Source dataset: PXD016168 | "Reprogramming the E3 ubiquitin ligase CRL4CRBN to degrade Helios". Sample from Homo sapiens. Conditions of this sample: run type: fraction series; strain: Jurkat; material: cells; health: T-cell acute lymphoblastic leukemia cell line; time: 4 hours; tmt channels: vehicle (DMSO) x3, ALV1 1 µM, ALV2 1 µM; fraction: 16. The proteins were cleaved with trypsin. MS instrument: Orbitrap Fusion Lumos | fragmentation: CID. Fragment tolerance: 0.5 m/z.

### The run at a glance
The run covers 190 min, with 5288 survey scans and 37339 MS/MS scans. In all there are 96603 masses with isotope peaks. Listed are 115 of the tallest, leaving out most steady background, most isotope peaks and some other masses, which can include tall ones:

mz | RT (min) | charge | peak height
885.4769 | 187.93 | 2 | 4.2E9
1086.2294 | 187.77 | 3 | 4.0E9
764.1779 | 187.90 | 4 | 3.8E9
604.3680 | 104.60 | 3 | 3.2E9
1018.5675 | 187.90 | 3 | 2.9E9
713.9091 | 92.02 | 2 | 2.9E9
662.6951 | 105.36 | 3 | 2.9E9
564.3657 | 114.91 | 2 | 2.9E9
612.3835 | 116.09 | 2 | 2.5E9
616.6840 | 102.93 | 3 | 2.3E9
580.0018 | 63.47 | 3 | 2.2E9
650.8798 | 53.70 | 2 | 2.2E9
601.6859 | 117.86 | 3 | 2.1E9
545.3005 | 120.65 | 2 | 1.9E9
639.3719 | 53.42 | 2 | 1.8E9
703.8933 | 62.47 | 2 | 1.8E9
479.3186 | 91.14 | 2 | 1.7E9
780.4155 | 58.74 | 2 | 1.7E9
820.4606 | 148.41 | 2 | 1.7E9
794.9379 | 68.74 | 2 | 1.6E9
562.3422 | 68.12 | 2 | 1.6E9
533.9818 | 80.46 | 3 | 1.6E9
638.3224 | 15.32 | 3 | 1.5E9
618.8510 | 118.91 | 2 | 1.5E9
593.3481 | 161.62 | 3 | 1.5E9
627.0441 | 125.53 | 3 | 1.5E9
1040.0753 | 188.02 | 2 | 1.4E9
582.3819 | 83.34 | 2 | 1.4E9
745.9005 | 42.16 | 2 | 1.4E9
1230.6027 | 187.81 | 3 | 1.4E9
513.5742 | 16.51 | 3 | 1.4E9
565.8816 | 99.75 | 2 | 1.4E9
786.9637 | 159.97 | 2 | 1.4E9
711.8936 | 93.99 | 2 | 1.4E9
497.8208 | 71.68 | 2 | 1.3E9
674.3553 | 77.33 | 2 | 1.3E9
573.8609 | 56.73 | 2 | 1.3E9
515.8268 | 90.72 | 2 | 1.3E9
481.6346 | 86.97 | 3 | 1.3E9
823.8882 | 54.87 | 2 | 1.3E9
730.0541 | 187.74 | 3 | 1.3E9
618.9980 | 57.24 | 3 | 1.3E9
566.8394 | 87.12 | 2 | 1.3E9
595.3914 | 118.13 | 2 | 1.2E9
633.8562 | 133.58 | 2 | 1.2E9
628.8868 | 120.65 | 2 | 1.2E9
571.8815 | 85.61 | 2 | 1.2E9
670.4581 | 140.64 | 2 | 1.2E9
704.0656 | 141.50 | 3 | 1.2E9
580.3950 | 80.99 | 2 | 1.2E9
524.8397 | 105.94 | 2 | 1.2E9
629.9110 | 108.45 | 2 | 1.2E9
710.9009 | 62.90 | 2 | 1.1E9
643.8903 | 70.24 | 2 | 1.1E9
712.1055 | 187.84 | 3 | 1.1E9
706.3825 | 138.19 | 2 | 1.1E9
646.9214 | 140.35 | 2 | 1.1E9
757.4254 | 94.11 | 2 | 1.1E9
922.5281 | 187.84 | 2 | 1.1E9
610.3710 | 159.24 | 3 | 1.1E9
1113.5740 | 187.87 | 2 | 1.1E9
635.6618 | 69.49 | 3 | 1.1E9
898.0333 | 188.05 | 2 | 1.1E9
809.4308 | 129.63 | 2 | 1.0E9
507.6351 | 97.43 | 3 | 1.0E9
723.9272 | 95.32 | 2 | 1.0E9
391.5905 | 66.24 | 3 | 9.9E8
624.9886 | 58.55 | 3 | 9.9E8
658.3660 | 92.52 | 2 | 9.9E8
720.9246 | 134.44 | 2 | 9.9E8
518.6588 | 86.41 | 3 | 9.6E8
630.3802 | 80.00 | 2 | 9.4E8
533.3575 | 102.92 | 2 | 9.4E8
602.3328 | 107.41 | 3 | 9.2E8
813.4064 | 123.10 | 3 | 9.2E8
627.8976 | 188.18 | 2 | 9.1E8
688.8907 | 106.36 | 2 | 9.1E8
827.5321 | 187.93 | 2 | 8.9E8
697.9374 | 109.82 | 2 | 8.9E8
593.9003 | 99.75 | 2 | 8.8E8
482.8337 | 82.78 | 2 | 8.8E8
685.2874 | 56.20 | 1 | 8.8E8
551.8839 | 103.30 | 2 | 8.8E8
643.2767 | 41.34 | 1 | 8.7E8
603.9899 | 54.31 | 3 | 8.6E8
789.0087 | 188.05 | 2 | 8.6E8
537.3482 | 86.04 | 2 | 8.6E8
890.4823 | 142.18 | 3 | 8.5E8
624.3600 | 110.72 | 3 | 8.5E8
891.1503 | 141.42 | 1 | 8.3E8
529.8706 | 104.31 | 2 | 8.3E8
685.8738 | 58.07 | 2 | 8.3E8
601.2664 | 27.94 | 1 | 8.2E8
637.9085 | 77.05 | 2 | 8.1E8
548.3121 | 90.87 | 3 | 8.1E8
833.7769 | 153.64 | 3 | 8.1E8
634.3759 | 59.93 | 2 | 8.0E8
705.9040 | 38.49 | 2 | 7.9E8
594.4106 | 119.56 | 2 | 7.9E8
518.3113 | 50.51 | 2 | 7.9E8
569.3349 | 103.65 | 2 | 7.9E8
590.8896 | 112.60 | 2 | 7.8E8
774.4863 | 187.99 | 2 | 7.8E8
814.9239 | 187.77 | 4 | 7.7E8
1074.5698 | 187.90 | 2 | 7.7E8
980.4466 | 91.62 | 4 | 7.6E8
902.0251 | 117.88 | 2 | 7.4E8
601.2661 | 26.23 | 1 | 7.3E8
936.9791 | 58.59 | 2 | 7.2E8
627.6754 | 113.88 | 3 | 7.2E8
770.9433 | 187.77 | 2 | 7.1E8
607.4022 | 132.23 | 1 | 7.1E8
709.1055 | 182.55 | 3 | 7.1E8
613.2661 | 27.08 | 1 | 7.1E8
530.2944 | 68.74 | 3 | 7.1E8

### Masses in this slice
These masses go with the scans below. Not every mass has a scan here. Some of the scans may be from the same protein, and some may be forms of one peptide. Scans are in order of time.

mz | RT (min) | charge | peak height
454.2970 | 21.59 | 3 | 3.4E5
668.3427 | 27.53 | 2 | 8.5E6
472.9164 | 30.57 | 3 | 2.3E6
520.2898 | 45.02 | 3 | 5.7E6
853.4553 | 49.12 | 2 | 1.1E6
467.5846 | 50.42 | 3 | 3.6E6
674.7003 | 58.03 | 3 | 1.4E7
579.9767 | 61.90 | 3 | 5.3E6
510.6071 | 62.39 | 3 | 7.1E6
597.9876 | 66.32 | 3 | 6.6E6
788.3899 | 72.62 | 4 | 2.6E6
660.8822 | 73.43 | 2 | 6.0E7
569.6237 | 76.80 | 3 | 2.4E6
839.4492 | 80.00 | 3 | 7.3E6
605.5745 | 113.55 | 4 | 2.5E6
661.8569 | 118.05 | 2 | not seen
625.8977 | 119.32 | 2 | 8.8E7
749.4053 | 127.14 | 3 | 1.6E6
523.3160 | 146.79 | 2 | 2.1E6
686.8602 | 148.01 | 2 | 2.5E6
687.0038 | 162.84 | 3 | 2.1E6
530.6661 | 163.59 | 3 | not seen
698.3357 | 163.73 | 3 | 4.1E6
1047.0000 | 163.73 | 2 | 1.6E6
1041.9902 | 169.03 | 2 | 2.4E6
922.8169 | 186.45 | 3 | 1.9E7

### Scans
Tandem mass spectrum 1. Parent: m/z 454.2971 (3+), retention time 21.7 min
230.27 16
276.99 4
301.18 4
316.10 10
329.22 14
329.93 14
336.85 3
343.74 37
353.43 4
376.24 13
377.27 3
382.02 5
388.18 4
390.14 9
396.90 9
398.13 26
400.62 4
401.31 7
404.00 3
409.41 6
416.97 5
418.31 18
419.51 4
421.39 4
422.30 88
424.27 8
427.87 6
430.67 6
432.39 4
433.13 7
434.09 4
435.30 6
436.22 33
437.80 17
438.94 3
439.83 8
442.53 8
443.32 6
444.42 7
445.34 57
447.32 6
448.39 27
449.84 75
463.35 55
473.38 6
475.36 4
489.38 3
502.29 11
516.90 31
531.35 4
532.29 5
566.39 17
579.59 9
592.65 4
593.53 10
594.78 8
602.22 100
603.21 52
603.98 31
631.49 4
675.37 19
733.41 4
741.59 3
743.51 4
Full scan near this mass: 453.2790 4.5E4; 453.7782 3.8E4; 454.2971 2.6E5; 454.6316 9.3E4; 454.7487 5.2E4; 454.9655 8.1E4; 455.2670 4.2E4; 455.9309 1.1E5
Fragment matches: no assignments
Possible peptides: none found

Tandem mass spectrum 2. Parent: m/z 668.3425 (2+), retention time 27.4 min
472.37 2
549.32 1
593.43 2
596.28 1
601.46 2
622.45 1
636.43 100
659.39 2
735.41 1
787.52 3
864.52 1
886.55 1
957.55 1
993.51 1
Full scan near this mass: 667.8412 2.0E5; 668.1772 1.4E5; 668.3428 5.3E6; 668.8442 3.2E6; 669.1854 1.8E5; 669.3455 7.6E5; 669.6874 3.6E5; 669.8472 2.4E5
Fragment matches: 472.37 = b2 +(+229.16)-LE, 601.46 = b3 +E, 787.52 = b5 +GE, 886.55 = b6 +V, 957.55 = b7 +A, 659.39 = precursor-H2O 2+
Possible peptides: {"(+229.16)-LEEGEVAM(+15.99)GR": "90%"}

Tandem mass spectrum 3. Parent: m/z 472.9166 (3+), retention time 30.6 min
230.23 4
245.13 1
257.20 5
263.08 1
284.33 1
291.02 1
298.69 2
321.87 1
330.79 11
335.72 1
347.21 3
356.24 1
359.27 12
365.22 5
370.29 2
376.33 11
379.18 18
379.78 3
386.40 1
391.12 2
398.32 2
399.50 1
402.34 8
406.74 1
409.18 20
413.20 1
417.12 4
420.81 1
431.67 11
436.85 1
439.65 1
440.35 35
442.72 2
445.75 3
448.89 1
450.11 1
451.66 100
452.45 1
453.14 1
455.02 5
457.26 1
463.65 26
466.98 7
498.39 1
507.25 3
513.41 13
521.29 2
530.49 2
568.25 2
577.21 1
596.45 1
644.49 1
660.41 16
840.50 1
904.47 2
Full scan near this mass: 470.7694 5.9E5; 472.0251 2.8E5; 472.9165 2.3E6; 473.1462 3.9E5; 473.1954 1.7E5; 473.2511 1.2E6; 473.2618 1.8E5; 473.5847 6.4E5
Fragment matches: 376.33 = y1 +K(+229.16), 513.41 = y2 +H, 257.20 = y2 2+, 359.27 = b1 +(+229.16)-E, 330.79 = y3 2+ or b3 2+, 379.18 = y4 2+ or b4 2+, 660.41 = y3 or b3, 466.98 = precursor-H2O 3+
Possible peptides: {"(+229.16)-EDWPM(+15.99)HK(+229.16)": "99%"}

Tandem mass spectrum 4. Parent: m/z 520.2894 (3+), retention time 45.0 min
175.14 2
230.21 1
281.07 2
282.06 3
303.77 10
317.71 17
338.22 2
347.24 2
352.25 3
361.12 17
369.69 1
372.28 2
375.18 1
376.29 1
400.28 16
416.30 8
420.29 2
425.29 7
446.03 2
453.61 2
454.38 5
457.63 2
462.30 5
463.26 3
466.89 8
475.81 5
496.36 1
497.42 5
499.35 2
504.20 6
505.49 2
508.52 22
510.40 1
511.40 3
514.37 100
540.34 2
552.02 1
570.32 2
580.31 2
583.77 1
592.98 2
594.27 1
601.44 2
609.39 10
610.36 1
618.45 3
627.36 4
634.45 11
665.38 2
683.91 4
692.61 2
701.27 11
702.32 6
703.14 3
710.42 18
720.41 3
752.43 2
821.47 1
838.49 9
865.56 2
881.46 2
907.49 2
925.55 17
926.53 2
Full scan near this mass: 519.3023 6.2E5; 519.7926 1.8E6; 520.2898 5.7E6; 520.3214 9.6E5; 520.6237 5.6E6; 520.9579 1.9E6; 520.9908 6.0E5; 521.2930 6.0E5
Fragment matches: 462.30 = y4, 609.39 = y5 +F, 710.42 = y6 +T, 838.49 = y7 +Q, 925.55 = y8 +S, 580.31 = y10 2+ +PH, 400.28 = b2 +(+229.16)-GI, 497.42 = b3 +P, 634.45 = b4 +H, 317.71 = b4 2+, 361.12 = b5 2+ +S, 475.81 = b7 2+ +QT, 592.98 = b9 2+ +FS, 454.38 = y8-H2O 2+, 416.30 = b6-H2O 2+, 466.89 = b7-H2O 2+, 683.91 = b11-H2O 2+, 514.37 = precursor-H2O 3+, 610.36 = y5 13C, 926.53 = y8 13C
Possible peptides: {"(+229.16)-GIPHSQTFSSIR": "99%"}

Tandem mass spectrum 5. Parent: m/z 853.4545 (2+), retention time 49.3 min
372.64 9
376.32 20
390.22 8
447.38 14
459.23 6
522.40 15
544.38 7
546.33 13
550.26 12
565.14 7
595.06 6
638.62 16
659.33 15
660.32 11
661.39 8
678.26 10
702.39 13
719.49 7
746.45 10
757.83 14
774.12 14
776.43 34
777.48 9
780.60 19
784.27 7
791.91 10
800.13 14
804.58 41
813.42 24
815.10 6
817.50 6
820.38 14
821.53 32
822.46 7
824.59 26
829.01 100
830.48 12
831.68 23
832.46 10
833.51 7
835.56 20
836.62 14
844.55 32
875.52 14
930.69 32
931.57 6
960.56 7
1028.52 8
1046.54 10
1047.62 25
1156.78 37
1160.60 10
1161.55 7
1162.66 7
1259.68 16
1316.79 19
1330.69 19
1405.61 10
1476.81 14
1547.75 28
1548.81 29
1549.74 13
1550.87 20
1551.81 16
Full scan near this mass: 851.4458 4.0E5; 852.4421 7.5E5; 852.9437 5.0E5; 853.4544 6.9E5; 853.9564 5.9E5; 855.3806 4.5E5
Fragment matches: 376.32 = y1 +K(+229.16), 447.38 = y2 +A, 546.33 = y3 +V, 746.45 = y5 +TV, 930.69 = y7 +PS, 1156.78 = y9 +PE, 1316.79 = y10 +C(+57.02), 390.22 = b1 +(+229.16)-C(+57.02), 550.26 = b2 +C(+57.02), 776.43 = b4 +PE, 960.56 = b6 +PS, 1160.60 = b8 +TV, 1259.68 = b9 +V, 1330.69 = b10 +A, 522.40 = a2, 844.55 = precursor-H2O 2+, 777.48 = b4 13C, 931.57 = y7 13C, 1161.55 = b8 13C
Possible peptides: {"(+229.16)-C(+57.02)C(+57.02)PEPSTVVAK(+229.16)": "99%"}

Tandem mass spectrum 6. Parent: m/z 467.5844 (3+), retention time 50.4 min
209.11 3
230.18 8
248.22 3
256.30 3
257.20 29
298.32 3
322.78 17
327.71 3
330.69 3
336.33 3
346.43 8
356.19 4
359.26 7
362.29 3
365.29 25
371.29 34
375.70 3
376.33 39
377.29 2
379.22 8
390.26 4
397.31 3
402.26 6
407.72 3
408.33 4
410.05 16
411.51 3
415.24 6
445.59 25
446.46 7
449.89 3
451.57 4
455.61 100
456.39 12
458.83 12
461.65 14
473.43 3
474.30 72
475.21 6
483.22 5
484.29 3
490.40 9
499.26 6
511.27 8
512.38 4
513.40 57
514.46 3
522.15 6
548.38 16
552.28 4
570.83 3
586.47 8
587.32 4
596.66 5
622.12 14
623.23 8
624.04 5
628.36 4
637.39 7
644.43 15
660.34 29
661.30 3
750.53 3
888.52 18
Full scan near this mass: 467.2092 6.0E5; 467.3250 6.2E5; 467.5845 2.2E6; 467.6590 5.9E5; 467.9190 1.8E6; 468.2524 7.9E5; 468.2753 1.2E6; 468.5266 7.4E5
Relative to scan 3, the neutral mass is about 16.00 Da lighter. Shared peaks include scan 3's y1, y2 and y2 2+.
Fragment matches: 376.33 = y1 +K(+229.16), 513.40 = y2 +H, 257.20 = y2 2+, 644.43 = y3 +M, 322.78 = y3 2+, 371.29 = y4 2+ +P, 474.30 = b2 +(+229.16)-ED, 660.34 = b3 +W, 379.22 = b4 2+ +P, 888.52 = b5 +M, 461.65 = precursor-H2O 3+, 377.29 = y1 13C, 475.21 = b2 13C, 514.46 = y2 13C, 661.30 = b3 13C
Possible peptides: {"(+229.16)-EDWPMHK(+229.16)": "99%"}

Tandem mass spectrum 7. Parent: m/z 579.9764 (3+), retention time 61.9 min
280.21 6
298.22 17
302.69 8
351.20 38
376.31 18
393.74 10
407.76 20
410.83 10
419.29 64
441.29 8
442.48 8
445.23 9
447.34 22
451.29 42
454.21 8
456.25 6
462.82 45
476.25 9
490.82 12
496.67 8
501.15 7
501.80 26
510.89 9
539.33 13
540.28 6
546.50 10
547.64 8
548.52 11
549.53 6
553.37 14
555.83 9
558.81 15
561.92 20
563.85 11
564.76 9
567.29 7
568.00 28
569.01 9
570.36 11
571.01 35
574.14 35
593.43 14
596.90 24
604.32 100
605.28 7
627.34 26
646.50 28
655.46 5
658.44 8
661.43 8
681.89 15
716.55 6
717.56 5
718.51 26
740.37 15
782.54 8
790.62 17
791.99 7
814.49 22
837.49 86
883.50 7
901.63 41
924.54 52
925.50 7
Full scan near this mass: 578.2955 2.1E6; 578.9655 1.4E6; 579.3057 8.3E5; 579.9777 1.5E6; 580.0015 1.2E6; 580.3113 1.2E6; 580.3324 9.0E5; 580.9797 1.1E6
Fragment matches: 441.29 = y3 +HER, 627.34 = y5 +SV, 740.37 = y6 +I, 837.49 = y7 +P, 419.29 = y7 2+, 924.54 = y8 +S, 462.82 = y8 2+, 568.00 = y10 2+ +PL, 476.25 = b2 +(+229.16)-DM, 604.32 = b3 +Q, 351.20 = b4 2+ +P, 814.49 = b5 +L, 901.63 = b6 +S, 451.29 = b6 2+, 782.54 = b12 2+, 883.50 = b6-H2O, 490.82 = b7-H2O 2+, 574.14 = precursor-H2O 3+, 605.28 = b3 13C, 925.50 = y8 13C
Possible peptides: {"(+229.16)-DMQPLSPISVHER": "99%"}

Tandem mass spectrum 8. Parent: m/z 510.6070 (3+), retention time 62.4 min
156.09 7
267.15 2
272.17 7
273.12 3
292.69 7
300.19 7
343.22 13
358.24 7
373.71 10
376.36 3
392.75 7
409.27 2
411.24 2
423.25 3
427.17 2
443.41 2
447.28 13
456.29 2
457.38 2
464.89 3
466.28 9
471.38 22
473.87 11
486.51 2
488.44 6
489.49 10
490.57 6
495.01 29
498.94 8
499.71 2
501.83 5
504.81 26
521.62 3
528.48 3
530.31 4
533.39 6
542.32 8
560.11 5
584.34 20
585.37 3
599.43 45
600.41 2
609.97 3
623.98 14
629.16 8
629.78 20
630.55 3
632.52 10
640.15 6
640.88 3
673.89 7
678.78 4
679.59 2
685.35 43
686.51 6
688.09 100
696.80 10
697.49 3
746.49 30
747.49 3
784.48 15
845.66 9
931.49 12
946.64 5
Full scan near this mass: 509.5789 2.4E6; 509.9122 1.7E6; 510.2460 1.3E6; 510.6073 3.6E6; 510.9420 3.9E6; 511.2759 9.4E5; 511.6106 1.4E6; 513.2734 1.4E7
Fragment matches: 156.09 = y1 +H, 447.28 = y3 +YQ, 584.34 = y4 +H, 292.69 = y4 2+, 685.35 = y5 +T, 343.22 = y5 2+, 784.48 = y6 +V, 392.75 = y6 2+, 931.49 = y7 +F, 466.28 = y7 2+, 530.31 = y8 2+ +Q, 358.24 = b2 +(+229.16)-GA, 471.38 = b3 +I, 599.43 = b4 +Q, 746.49 = b5 +F, 373.71 = b5 2+, 845.66 = b6 +V, 946.64 = b7 +T, 473.87 = b7 2+, 542.32 = b8 2+ +H, 623.98 = b9 2+ +Y, 688.09 = b10 2+ +Q, 443.41 = a3, 504.81 = precursor-H2O 3+, 585.37 = y4 13C, 600.41 = b4 13C, 686.51 = y5 13C, 747.49 = b5 13C
Possible peptides: {"(+229.16)-GAIQFVTHYQH": "99%"}

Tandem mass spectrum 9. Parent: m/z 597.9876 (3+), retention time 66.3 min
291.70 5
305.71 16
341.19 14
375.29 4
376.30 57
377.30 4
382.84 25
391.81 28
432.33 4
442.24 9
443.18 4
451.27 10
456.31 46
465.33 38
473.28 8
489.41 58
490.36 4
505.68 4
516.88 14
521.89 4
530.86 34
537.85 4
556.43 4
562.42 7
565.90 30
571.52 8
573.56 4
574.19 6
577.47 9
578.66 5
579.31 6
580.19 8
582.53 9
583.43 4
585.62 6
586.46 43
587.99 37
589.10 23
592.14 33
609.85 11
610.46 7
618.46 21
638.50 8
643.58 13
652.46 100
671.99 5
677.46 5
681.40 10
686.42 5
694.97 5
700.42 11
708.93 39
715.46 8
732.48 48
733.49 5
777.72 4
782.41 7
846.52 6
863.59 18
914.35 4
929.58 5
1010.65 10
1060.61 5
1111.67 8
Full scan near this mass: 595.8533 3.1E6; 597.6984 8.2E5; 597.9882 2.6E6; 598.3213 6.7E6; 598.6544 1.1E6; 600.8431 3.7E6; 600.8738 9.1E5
Fragment matches: 376.30 = y1 +K(+229.16), 489.41 = y2 +L, 618.46 = y3 +E, 732.48 = y4 +N, 863.59 = y5 +M, 432.33 = y5 2+, 1010.65 = y6 +F, 1111.67 = y7 +T, 556.43 = y7 2+, 473.28 = b2 +(+229.16)-EN, 610.46 = b3 +H, 305.71 = b3 2+, 681.40 = b4 +A, 341.19 = b4 2+, 782.41 = b5 +T, 391.81 = b5 2+, 929.58 = b6 +F, 465.33 = b6 2+, 1060.61 = b7 +M, 530.86 = b7 2+, 587.99 = b8 2+ +N, 652.46 = b9 2+ +E, 708.93 = b10 2+ +L, 715.46 = y4-NH3, 846.52 = y5-NH3, 382.84 = b5-H2O 2+, 643.58 = b9-H2O 2+, 456.31 = b2-NH3 or b6-H2O 2+, 377.30 = y1 13C, 490.36 = y2 13C, 733.49 = y4 13C
Possible peptides: {"(+229.16)-ENHATFMNELK(+229.16)": "99%"}

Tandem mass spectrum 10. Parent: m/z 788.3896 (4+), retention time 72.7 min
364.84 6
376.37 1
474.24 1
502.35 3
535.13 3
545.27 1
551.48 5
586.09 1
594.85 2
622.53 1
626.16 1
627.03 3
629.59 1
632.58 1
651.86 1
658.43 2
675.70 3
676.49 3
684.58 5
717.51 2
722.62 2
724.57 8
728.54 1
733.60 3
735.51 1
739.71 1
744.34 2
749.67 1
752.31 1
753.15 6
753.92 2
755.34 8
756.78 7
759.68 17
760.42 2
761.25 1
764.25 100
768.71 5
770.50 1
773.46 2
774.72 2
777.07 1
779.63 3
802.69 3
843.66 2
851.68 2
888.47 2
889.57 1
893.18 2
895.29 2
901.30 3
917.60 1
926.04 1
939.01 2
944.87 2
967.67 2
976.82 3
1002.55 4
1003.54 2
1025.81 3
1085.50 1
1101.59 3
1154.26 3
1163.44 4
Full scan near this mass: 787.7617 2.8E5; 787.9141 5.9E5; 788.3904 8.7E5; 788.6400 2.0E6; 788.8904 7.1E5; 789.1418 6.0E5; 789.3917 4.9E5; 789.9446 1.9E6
Fragment matches: 364.84 = y4 2+, 733.60 = y11 2+, 773.46 = b5, 888.47 = b6 +D, 1002.55 = b7 +N, 1101.59 = b8 +V, 627.03 = y10-H3PO4 2+, 753.15 = y12-H3PO4 2+, 976.82 = y17-H3PO4 2+, 764.25 = precursor-H3PO4 4+, 889.57 = b6 13C, 1003.54 = b7 13C
Possible peptides: {"(+229.16)-EDALDDNVSSSSVHDSPLASS(+79.97)PVRK(+229.16)": "70%", "(+229.16)-EDALDDNVSSSSVHDS(+79.97)PLASSPVRK(+229.16)": "15%", "(+229.16)-EDALDDNVSSSSVHDSPLAS(+79.97)SPVRK(+229.16)": "10%"}
Localization is not certain.

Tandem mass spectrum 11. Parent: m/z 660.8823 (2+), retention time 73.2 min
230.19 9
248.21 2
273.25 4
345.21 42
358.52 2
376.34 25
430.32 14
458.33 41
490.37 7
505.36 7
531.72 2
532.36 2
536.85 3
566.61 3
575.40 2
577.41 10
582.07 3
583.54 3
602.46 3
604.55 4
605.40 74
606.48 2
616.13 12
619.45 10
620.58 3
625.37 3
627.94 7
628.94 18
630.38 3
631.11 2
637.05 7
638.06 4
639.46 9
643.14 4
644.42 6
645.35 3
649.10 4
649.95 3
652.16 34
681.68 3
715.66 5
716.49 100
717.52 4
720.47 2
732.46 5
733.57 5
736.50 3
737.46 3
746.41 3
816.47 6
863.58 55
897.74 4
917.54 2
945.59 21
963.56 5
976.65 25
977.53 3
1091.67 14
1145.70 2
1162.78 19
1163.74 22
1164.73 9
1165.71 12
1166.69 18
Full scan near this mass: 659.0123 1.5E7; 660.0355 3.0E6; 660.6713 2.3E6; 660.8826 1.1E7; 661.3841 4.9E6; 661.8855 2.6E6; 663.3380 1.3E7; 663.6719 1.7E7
Fragment matches: 376.34 = y1 +K(+229.16), 505.36 = y2 +E, 619.45 = y3 +N, 716.49 = y4 +P, 863.58 = y5 +F, 976.65 = y6 +I, 345.21 = b1 +(+229.16)-D, 458.33 = b2 +I, 605.40 = b3 +F, 816.47 = b5 +PN, 945.59 = b6 +E, 602.46 = y3-NH3, 430.32 = a2, 577.41 = a3, 917.54 = a6, 652.16 = precursor-H2O 2+, 606.48 = b3 13C, 620.58 = y3 13C, 717.52 = y4 13C, 977.53 = y6 13C
Possible peptides: {"(+229.16)-DIFPNEK(+229.16)": "99%"}

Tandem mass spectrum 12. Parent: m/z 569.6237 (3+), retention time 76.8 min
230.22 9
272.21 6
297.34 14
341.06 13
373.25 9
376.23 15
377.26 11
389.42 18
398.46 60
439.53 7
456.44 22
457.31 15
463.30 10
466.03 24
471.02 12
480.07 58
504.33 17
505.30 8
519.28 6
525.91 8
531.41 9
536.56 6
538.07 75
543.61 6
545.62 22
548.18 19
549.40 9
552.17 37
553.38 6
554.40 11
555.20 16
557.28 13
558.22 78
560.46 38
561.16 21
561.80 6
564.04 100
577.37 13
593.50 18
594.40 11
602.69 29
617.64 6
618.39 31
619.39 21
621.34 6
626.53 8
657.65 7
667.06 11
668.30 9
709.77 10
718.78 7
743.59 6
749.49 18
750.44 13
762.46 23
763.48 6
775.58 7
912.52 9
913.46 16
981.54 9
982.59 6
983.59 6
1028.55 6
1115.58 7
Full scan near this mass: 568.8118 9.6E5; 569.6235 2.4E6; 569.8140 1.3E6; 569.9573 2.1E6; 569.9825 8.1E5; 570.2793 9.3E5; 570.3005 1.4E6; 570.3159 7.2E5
Fragment matches: 272.21 = y2 +PR, 373.25 = y3 +T, 504.33 = y4 +M, 618.39 = y5 +N, 749.49 = y6 +M, 912.52 = y7 +Y, 558.22 = y9 2+ +SD, 626.53 = y10 2+ +H, 456.44 = b2 +(+229.16)-LL, 593.50 = b3 +H, 297.34 = b3 2+, 341.06 = b4 2+ +S, 398.46 = b5 2+ +D, 480.07 = b6 2+ +Y, 545.62 = b7 2+ +M, 602.69 = b8 2+ +N, 471.02 = b6-H2O 2+, 536.56 = b7-H2O 2+, 564.04 = precursor-H2O 3+
Possible peptides: {"(+229.16)-LLHSDYMNMTPR": "99%"}

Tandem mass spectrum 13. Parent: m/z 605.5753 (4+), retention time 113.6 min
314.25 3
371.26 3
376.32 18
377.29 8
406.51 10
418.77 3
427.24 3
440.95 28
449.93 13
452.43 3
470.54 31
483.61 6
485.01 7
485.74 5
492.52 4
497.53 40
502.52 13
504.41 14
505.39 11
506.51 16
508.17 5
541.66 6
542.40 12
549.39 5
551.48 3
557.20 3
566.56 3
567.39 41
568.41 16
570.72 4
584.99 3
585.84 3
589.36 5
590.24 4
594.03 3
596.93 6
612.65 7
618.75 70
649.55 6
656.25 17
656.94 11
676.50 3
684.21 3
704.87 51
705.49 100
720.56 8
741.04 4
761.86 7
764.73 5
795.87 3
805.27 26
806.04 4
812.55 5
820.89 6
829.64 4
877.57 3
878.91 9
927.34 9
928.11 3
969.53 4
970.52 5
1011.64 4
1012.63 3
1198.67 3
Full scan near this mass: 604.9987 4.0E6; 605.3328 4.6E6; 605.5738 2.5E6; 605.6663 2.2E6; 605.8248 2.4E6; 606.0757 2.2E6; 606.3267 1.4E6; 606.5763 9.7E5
Fragment matches: 371.26 = y3 +VPR, 704.87 = y12 2+, 470.54 = y12 3+, 805.27 = y14 2+ +SL, 878.91 = y15 2+ +F, 927.34 = y16 2+ +P, 618.75 = y16 3+, 567.39 = b3 +(+229.16)-HSL, 406.51 = b5 2+ +PF, 449.93 = b6 2+ +S, 1011.64 = b7 +L, 506.51 = b7 2+, 440.95 = b6-H2O 2+, 656.25 = y11 2+ or y17 3+, 568.41 = b3 13C, 1012.63 = b7 13C
Possible peptides: {"(+229.16)-HSLPFSLPSQMEPRPDVPR": "99%"}

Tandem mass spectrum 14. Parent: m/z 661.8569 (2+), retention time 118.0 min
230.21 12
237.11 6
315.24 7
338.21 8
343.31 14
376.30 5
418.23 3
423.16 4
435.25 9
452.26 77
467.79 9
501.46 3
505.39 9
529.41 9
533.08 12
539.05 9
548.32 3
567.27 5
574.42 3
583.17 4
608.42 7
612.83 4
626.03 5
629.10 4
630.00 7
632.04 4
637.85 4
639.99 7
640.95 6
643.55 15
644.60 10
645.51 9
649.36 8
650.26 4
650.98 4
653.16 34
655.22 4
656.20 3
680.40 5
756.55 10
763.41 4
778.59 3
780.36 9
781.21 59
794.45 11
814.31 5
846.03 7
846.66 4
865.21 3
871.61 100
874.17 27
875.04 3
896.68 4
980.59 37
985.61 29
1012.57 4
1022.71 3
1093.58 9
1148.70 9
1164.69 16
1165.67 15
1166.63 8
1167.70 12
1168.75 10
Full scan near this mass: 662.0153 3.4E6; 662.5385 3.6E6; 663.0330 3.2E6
Fragment matches: 338.21 = y2 +YR, 452.26 = y3 +N, 567.27 = y4 +N(+0.98), 680.40 = y5 +L, 794.45 = y6 +N, 980.59 = y7 +W, 343.31 = b1 +(+229.16)-L, 529.41 = b2 +W, 643.55 = b3 +N, 756.55 = b4 +L, 871.61 = b5 +N(+0.98), 985.61 = b6 +N, 1148.70 = b7 +Y, 435.25 = y3-NH3, 315.24 = a1, 501.46 = a2, 653.16 = precursor-H2O 2+
Possible peptides: {"(+229.16)-LWNLN(+0.98)NYR": "99%"}

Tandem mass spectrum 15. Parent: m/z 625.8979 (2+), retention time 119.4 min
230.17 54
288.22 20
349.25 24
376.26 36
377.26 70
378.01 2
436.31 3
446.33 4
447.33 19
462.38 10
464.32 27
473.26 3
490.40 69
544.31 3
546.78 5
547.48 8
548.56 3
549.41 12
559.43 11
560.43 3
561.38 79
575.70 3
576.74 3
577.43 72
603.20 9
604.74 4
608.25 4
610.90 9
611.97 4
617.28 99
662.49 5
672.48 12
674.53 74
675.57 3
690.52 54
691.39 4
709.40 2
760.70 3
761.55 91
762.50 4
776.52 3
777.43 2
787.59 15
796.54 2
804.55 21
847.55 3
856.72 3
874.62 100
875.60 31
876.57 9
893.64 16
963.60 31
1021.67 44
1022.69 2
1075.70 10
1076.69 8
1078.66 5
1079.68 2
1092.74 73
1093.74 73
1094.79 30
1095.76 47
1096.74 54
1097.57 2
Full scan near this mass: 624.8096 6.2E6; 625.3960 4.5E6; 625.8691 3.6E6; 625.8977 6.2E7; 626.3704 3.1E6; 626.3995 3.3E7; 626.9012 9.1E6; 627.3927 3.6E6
Fragment matches: 376.26 = y1 +K(+229.16), 447.33 = y2 +A, 561.38 = y3 +N, 674.53 = y4 +L, 787.59 = y5 +L, 874.62 = y6 +S, 377.26 = b1 +(+229.16)-F, 464.32 = b2 +S, 577.43 = b3 +L, 690.52 = b4 +L, 804.55 = b5 +N, 544.31 = y3-NH3, 856.72 = y6-H2O, 446.33 = b2-H2O, 559.43 = b3-H2O, 672.48 = b4-H2O, 349.25 = a1, 436.31 = a2, 549.41 = a3, 662.49 = a4, 776.52 = a5, 847.55 = a6, 617.28 = precursor-H2O 2+, 675.57 = y4 13C, 691.39 = b4 13C
Possible peptides: {"(+229.16)-FSLLNAK(+229.16)": "90%"}

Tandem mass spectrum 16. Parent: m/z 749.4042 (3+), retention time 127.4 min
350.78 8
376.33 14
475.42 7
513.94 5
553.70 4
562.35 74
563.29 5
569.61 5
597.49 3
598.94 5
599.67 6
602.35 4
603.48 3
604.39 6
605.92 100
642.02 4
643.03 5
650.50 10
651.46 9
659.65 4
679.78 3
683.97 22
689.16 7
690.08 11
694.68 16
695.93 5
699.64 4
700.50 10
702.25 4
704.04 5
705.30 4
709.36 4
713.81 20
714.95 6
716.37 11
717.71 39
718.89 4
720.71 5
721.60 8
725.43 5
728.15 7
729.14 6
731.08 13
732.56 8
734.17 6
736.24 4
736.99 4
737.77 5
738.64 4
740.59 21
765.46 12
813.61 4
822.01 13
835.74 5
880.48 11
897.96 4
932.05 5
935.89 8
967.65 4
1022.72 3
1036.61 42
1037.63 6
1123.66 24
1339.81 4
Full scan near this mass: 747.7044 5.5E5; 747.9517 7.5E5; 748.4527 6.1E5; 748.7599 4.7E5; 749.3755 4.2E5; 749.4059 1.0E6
Fragment matches: 376.33 = y1 +K(+229.16), 475.42 = y2 +V, 700.50 = y4 +PQ, 350.78 = y4 2+, 513.94 = y7 2+ +PDN, 605.92 = y9 2+ +SP, 683.97 = y11 2+ +GV, 765.46 = y12 2+ +Y, 822.01 = y13 2+ +L, 932.05 = y15 2+ +GY, 967.65 = y16 2+ +A, 604.39 = b6, 880.48 = b8 +LY, 1036.61 = b10 +GV, 562.35 = b11 2+ +S, 650.50 = b13-H2O 2+, 1123.66 = y8 or b11, 1037.63 = b10 13C
Possible peptides: {"AQIAGYLYGVSPPDNPQVK(+229.16)": "99%"}

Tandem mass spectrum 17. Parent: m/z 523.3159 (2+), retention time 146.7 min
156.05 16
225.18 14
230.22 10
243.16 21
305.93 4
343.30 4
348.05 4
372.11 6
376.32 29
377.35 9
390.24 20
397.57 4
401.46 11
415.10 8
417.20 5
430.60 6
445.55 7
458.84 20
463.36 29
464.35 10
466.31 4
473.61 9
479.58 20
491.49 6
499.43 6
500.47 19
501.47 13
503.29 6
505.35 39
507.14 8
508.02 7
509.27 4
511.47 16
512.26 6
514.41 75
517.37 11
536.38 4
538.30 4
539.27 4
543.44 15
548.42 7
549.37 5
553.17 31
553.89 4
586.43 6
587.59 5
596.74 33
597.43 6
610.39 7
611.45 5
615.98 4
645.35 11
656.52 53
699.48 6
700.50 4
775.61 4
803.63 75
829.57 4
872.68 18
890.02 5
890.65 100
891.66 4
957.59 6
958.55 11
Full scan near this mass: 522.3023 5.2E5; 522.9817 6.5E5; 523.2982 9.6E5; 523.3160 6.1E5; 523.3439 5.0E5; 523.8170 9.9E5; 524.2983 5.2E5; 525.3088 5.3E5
Fragment matches: 156.05 = y1 +H, 243.16 = y2 +S, 390.24 = y3 +F, 503.29 = y4 +I, 343.30 = b1 +(+229.16)-L, 543.44 = b3 +SL, 656.52 = b4 +I, 803.63 = b5 +F, 890.65 = b6 +S, 225.18 = y2-H2O, 872.68 = b6-H2O, 775.61 = a5, 514.41 = precursor-H2O 2+, 891.66 = b6 13C
Possible peptides: {"(+229.16)-LSLIFSH": "99%"}

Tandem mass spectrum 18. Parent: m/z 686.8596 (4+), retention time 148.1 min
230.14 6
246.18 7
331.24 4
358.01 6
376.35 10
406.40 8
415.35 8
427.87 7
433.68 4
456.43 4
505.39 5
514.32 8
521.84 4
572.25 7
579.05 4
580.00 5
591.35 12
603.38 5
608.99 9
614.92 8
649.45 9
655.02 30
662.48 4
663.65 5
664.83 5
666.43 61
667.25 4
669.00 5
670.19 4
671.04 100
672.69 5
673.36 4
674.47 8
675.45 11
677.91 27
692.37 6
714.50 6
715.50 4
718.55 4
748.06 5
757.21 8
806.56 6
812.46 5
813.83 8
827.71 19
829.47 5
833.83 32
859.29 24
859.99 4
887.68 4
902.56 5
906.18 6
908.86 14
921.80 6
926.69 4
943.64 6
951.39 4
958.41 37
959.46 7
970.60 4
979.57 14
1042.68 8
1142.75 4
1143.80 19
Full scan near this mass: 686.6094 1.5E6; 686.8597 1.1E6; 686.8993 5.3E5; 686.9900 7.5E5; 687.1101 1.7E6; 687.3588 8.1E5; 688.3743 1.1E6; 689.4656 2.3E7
Fragment matches: 246.18 = y2 +AR, 591.35 = y5 +SEE, 692.37 = y6 +T, 829.47 = y7 +H, 514.32 = y9 2+ +VV, 757.21 = y13 2+, 614.92 = y16 3+ +SEL, 456.43 = b2 +(+229.16)-IL, 603.38 = b3 +M(+15.99), 674.47 = b4 +A, 902.56 = b6 +ID, 859.29 = b13 2+, 908.86 = b14 2+ +V, 958.41 = b15 2+ +V, 833.83 = b20 3+
Possible peptides: {"(+229.16)-ILM(+15.99)AIDSELVDRDVVHTSEEAR at M+1": "99%"}

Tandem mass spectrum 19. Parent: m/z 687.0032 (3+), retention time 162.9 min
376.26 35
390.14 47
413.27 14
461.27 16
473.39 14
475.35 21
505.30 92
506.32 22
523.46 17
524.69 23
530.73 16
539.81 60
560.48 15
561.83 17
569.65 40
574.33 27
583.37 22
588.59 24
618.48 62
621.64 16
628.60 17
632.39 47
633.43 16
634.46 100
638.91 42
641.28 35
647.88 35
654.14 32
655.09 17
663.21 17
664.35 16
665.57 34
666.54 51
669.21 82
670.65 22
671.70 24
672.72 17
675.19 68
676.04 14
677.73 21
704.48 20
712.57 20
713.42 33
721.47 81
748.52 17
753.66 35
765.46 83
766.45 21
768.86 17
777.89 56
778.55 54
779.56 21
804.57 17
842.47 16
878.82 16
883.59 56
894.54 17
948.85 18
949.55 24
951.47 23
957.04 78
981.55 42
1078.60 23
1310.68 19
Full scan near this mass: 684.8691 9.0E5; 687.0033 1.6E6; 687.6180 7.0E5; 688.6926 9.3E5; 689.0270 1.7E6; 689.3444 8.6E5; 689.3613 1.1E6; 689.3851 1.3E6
Fragment matches: 390.14 = y3 +SQR, 505.30 = y4 +D, 618.48 = y5 +I, 765.46 = y6 +F, 894.54 = y7 +E, 981.55 = y8 +S, 713.42 = y11 2+ +PW(+31.99)E, 634.46 = b3 +(+229.16)-YIQ, 949.55 = b5 +PW(+31.99), 1078.60 = b6 +E, 583.37 = b7 2+ +S, 647.88 = b8 2+ +E, 721.47 = b9 2+ +F, 1310.68 = y10-H2O, 704.48 = y11-H2O 2+, 574.33 = b7-H2O 2+, 638.91 = b8-H2O 2+, 712.57 = b9-H2O 2+, 766.45 = y6 13C
Possible peptides: {"(+229.16)-YIQPW(+31.99)ESEFIDSQR": "90%"}

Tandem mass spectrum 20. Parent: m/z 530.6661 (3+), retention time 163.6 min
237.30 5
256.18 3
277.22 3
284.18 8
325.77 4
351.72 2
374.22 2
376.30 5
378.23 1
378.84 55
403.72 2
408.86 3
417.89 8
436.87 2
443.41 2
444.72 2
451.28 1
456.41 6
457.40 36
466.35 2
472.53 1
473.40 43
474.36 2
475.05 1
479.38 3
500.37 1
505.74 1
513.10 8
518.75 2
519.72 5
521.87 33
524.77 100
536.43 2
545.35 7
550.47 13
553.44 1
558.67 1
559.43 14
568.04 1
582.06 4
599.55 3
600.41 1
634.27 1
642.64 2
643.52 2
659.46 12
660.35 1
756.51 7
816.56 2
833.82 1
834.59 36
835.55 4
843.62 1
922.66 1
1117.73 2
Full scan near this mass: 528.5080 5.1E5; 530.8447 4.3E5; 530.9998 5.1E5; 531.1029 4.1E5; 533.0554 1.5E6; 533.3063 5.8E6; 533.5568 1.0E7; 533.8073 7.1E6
Fragment matches: 376.30 = y1 +K(+229.16), 473.40 = y2 +P, 237.30 = y2 2+, 659.46 = y3 +W, 756.51 = y4 +P, 378.84 = y4 2+, 456.41 = b2 +(+229.16)-IL, 553.44 = b3 +P, 374.22 = b5 2+ +PP, 834.59 = b6 +S, 417.89 = b6 2+, 466.35 = b7 2+ +P, 1117.73 = b8 +W, 559.43 = b8 2+, 816.56 = b6-H2O, 408.86 = b6-H2O 2+, 457.40 = b7-H2O 2+, 550.47 = b8-H2O 2+, 524.77 = precursor-H2O 3+, 474.36 = y2 13C, 660.35 = y3 13C, 835.55 = b6 13C
Possible peptides: {"(+229.16)-ILPPPSPWPK(+229.16)": "99%"}

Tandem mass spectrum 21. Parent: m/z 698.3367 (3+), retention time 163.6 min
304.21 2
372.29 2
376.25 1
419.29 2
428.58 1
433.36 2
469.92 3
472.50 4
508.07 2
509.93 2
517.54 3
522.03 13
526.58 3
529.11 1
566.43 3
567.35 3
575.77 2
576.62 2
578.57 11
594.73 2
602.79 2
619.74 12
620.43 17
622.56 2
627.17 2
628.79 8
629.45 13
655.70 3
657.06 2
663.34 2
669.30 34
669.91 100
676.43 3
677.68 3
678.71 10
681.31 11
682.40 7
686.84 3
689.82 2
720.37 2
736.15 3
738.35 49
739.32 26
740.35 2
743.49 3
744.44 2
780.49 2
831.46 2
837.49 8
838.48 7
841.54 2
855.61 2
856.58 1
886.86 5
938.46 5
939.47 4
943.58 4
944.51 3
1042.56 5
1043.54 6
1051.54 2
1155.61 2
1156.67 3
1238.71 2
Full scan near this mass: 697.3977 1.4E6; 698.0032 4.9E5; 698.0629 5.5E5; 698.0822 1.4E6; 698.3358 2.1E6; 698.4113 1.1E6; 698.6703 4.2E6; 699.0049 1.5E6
Fragment matches: 304.21 = y2 +ER, 566.43 = y4 +FD, 681.31 = y5 +D, 738.35 = y6 +G, 837.49 = y7 +V, 938.46 = y8 +T, 469.92 = y8 2+, 1051.54 = y9 +L, 526.58 = y9 2+, 943.58 = b5, 1042.56 = b6 +V, 522.03 = b6 2+, 1155.61 = b7 +L, 578.57 = b7 2+, 628.79 = b8 2+ +T, 678.71 = b9 2+ +V, 720.37 = y6-H2O, 619.74 = b8-H2O 2+, 669.30 = b9-H2O 2+, 739.32 = y6 13C
Possible peptides: {"(+229.16)-EYEEYVLTVGDFDER": "99%"}

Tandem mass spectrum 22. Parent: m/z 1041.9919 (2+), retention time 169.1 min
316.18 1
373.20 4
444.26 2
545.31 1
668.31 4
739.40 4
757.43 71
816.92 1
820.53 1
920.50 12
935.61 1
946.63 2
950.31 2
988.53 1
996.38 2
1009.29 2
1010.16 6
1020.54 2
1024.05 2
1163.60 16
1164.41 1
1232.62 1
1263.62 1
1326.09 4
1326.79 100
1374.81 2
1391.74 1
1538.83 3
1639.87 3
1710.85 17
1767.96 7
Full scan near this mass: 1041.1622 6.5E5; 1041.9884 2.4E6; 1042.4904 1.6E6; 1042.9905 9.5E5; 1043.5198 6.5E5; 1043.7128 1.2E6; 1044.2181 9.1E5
Fragment matches: 316.18 = y3 +PEA, 373.20 = y4 +G, 444.26 = y5 +A, 757.43 = y8 +PDT, 920.50 = y9 +Y, 820.53 = b5, 1163.60 = b8 +DDL, 1326.79 = b9 +Y, 1639.87 = b12 +PDT, 1710.85 = b13 +A, 1767.96 = b14 +G, 739.40 = y8-H2O, 1164.41 = b8 13C
Possible peptides: {"(+229.16)-SDLFQDDLYPDTAGPEA": "99%"}

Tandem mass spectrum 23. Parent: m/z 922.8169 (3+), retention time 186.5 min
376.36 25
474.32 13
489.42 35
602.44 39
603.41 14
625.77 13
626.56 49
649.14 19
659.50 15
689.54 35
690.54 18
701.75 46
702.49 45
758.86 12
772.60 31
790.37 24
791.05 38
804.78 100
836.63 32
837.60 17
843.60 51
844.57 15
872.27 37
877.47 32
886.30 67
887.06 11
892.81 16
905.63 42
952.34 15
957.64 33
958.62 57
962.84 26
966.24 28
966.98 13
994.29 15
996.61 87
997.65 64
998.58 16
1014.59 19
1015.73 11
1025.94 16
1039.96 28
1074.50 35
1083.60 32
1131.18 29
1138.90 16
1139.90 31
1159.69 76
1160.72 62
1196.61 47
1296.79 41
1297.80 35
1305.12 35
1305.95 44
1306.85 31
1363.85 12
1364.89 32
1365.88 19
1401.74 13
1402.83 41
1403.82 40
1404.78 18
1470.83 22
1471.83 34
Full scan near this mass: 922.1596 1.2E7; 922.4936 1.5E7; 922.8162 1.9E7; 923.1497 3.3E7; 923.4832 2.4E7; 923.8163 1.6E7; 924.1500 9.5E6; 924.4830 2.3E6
Fragment matches: 376.36 = y1 +K(+229.16), 489.42 = y2 +L, 689.54 = y4 +SL, 836.63 = y5 +F, 996.61 = y6 +C(+57.02), 1159.69 = y7 +Y, 1296.79 = y8 +H, 649.14 = y8 2+, 905.63 = y13 2+, 962.84 = y14 2+ +N, 474.32 = b2 +(+229.16)-ML, 659.50 = b4 +QG, 772.60 = b5 +L, 843.60 = b6 +A, 957.64 = b7 +N, 1014.59 = b8 +G, 1470.83 = b12, 804.78 = b13 2+ +H, 886.30 = b14 2+ +Y, 966.24 = b15 2+ +C(+57.02), 1039.96 = b16 2+ +F, 1139.90 = b18 2+ +SL, 602.44 = b3 or y3, 690.54 = y4 13C, 837.60 = y5 13C, 844.57 = b6 13C, 997.65 = y6 13C, 1015.73 = b8 13C, 1160.72 = y7 13C, 1297.80 = y8 13C
Possible peptides: {"(+229.16)-MLQGLANGPQC(+57.02)AHYC(+57.02)FSLLK(+229.16)": "99%"}

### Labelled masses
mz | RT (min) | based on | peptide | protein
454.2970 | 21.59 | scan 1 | unassigned | -
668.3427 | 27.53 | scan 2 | (+229.16)-LEEGEVAM(+15.99)GR | PDCD11
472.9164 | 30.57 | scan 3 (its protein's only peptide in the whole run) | (+229.16)-EDWPM(+15.99)HK(+229.16) | SMYD2 (rests on one peptide)
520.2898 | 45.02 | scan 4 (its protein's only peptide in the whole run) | (+229.16)-GIPHSQTFSSIR | SLAIN1 (rests on one peptide)
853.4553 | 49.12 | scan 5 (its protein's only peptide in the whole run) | (+229.16)-C(+57.02)C(+57.02)PEPSTVVAK(+229.16) | RPP40 (rests on one peptide)
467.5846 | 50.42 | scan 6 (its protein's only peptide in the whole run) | (+229.16)-EDWPMHK(+229.16) | SMYD2 (rests on one peptide)
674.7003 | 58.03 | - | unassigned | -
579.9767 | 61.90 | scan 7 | (+229.16)-DMQPLSPISVHER | RBL1
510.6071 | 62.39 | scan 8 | (+229.16)-GAIQFVTHYQH | SEC23B
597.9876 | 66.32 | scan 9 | (+229.16)-ENHATFMNELK(+229.16) | INTS6
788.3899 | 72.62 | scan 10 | (+229.16)-EDALDDNVSSSSVHDSPLASS(+79.97)PVRK(+229.16) (site uncertain) | RGPD1 (or a close relative)
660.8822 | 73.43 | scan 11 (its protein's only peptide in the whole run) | (+229.16)-DIFPNEK(+229.16) | ERCC6L (rests on one peptide)
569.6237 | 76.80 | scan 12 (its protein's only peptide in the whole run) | (+229.16)-LLHSDYMNMTPR | CD28 (rests on one peptide)
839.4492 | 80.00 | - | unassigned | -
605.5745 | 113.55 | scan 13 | (+229.16)-HSLPFSLPSQMEPRPDVPR | CBL
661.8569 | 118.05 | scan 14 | (+229.16)-LWNLN(+0.98)NYR | PRPF8
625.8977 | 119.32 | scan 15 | (+229.16)-FSLLNAK(+229.16) | -
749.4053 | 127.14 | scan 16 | AQIAGYLYGVSPPDNPQVK(+229.16) | PRPF8
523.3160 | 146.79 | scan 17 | (+229.16)-LSLIFSH | CBL (or a close relative)
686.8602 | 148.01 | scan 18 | (+229.16)-ILM(+15.99)AIDSELVDRDVVHTSEEAR at M+1 | XPOT
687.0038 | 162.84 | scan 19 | (+229.16)-YIQPW(+31.99)ESEFIDSQR | PRPF8
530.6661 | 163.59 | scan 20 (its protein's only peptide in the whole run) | (+229.16)-ILPPPSPWPK(+229.16) | GGA2 (rests on one peptide)
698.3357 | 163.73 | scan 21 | (+229.16)-EYEEYVLTVGDFDER | RBL1
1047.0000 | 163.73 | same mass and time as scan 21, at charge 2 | (+229.16)-EYEEYVLTVGDFDER | RBL1
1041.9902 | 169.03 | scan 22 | (+229.16)-SDLFQDDLYPDTAGPEA | CORO1C (or a close relative)
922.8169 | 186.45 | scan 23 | (+229.16)-MLQGLANGPQC(+57.02)AHYC(+57.02)FSLLK(+229.16) | NUP205

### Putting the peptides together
- Scans 7 and 21: 2 peptides of Retinoblastoma-like protein 1 (RBL1, P28749). These scans cover residues 305-319 and 635-647 of its 1068 residues.
- Scans 13 and 17: 2 peptides of E3 ubiquitin-protein ligase CBL (CBL, P22681). These scans cover residues 154-160 and 618-636 of its 906 residues. 1 of the peptides could also come from a close relative.
- Scans 14, 16 and 19: 3 peptides of Pre-mRNA-processing-splicing factor 8 (PRPF8, Q6P2Q9). These scans cover residues 1371-1384, 1464-1471 and 2122-2140 of its 2335 residues.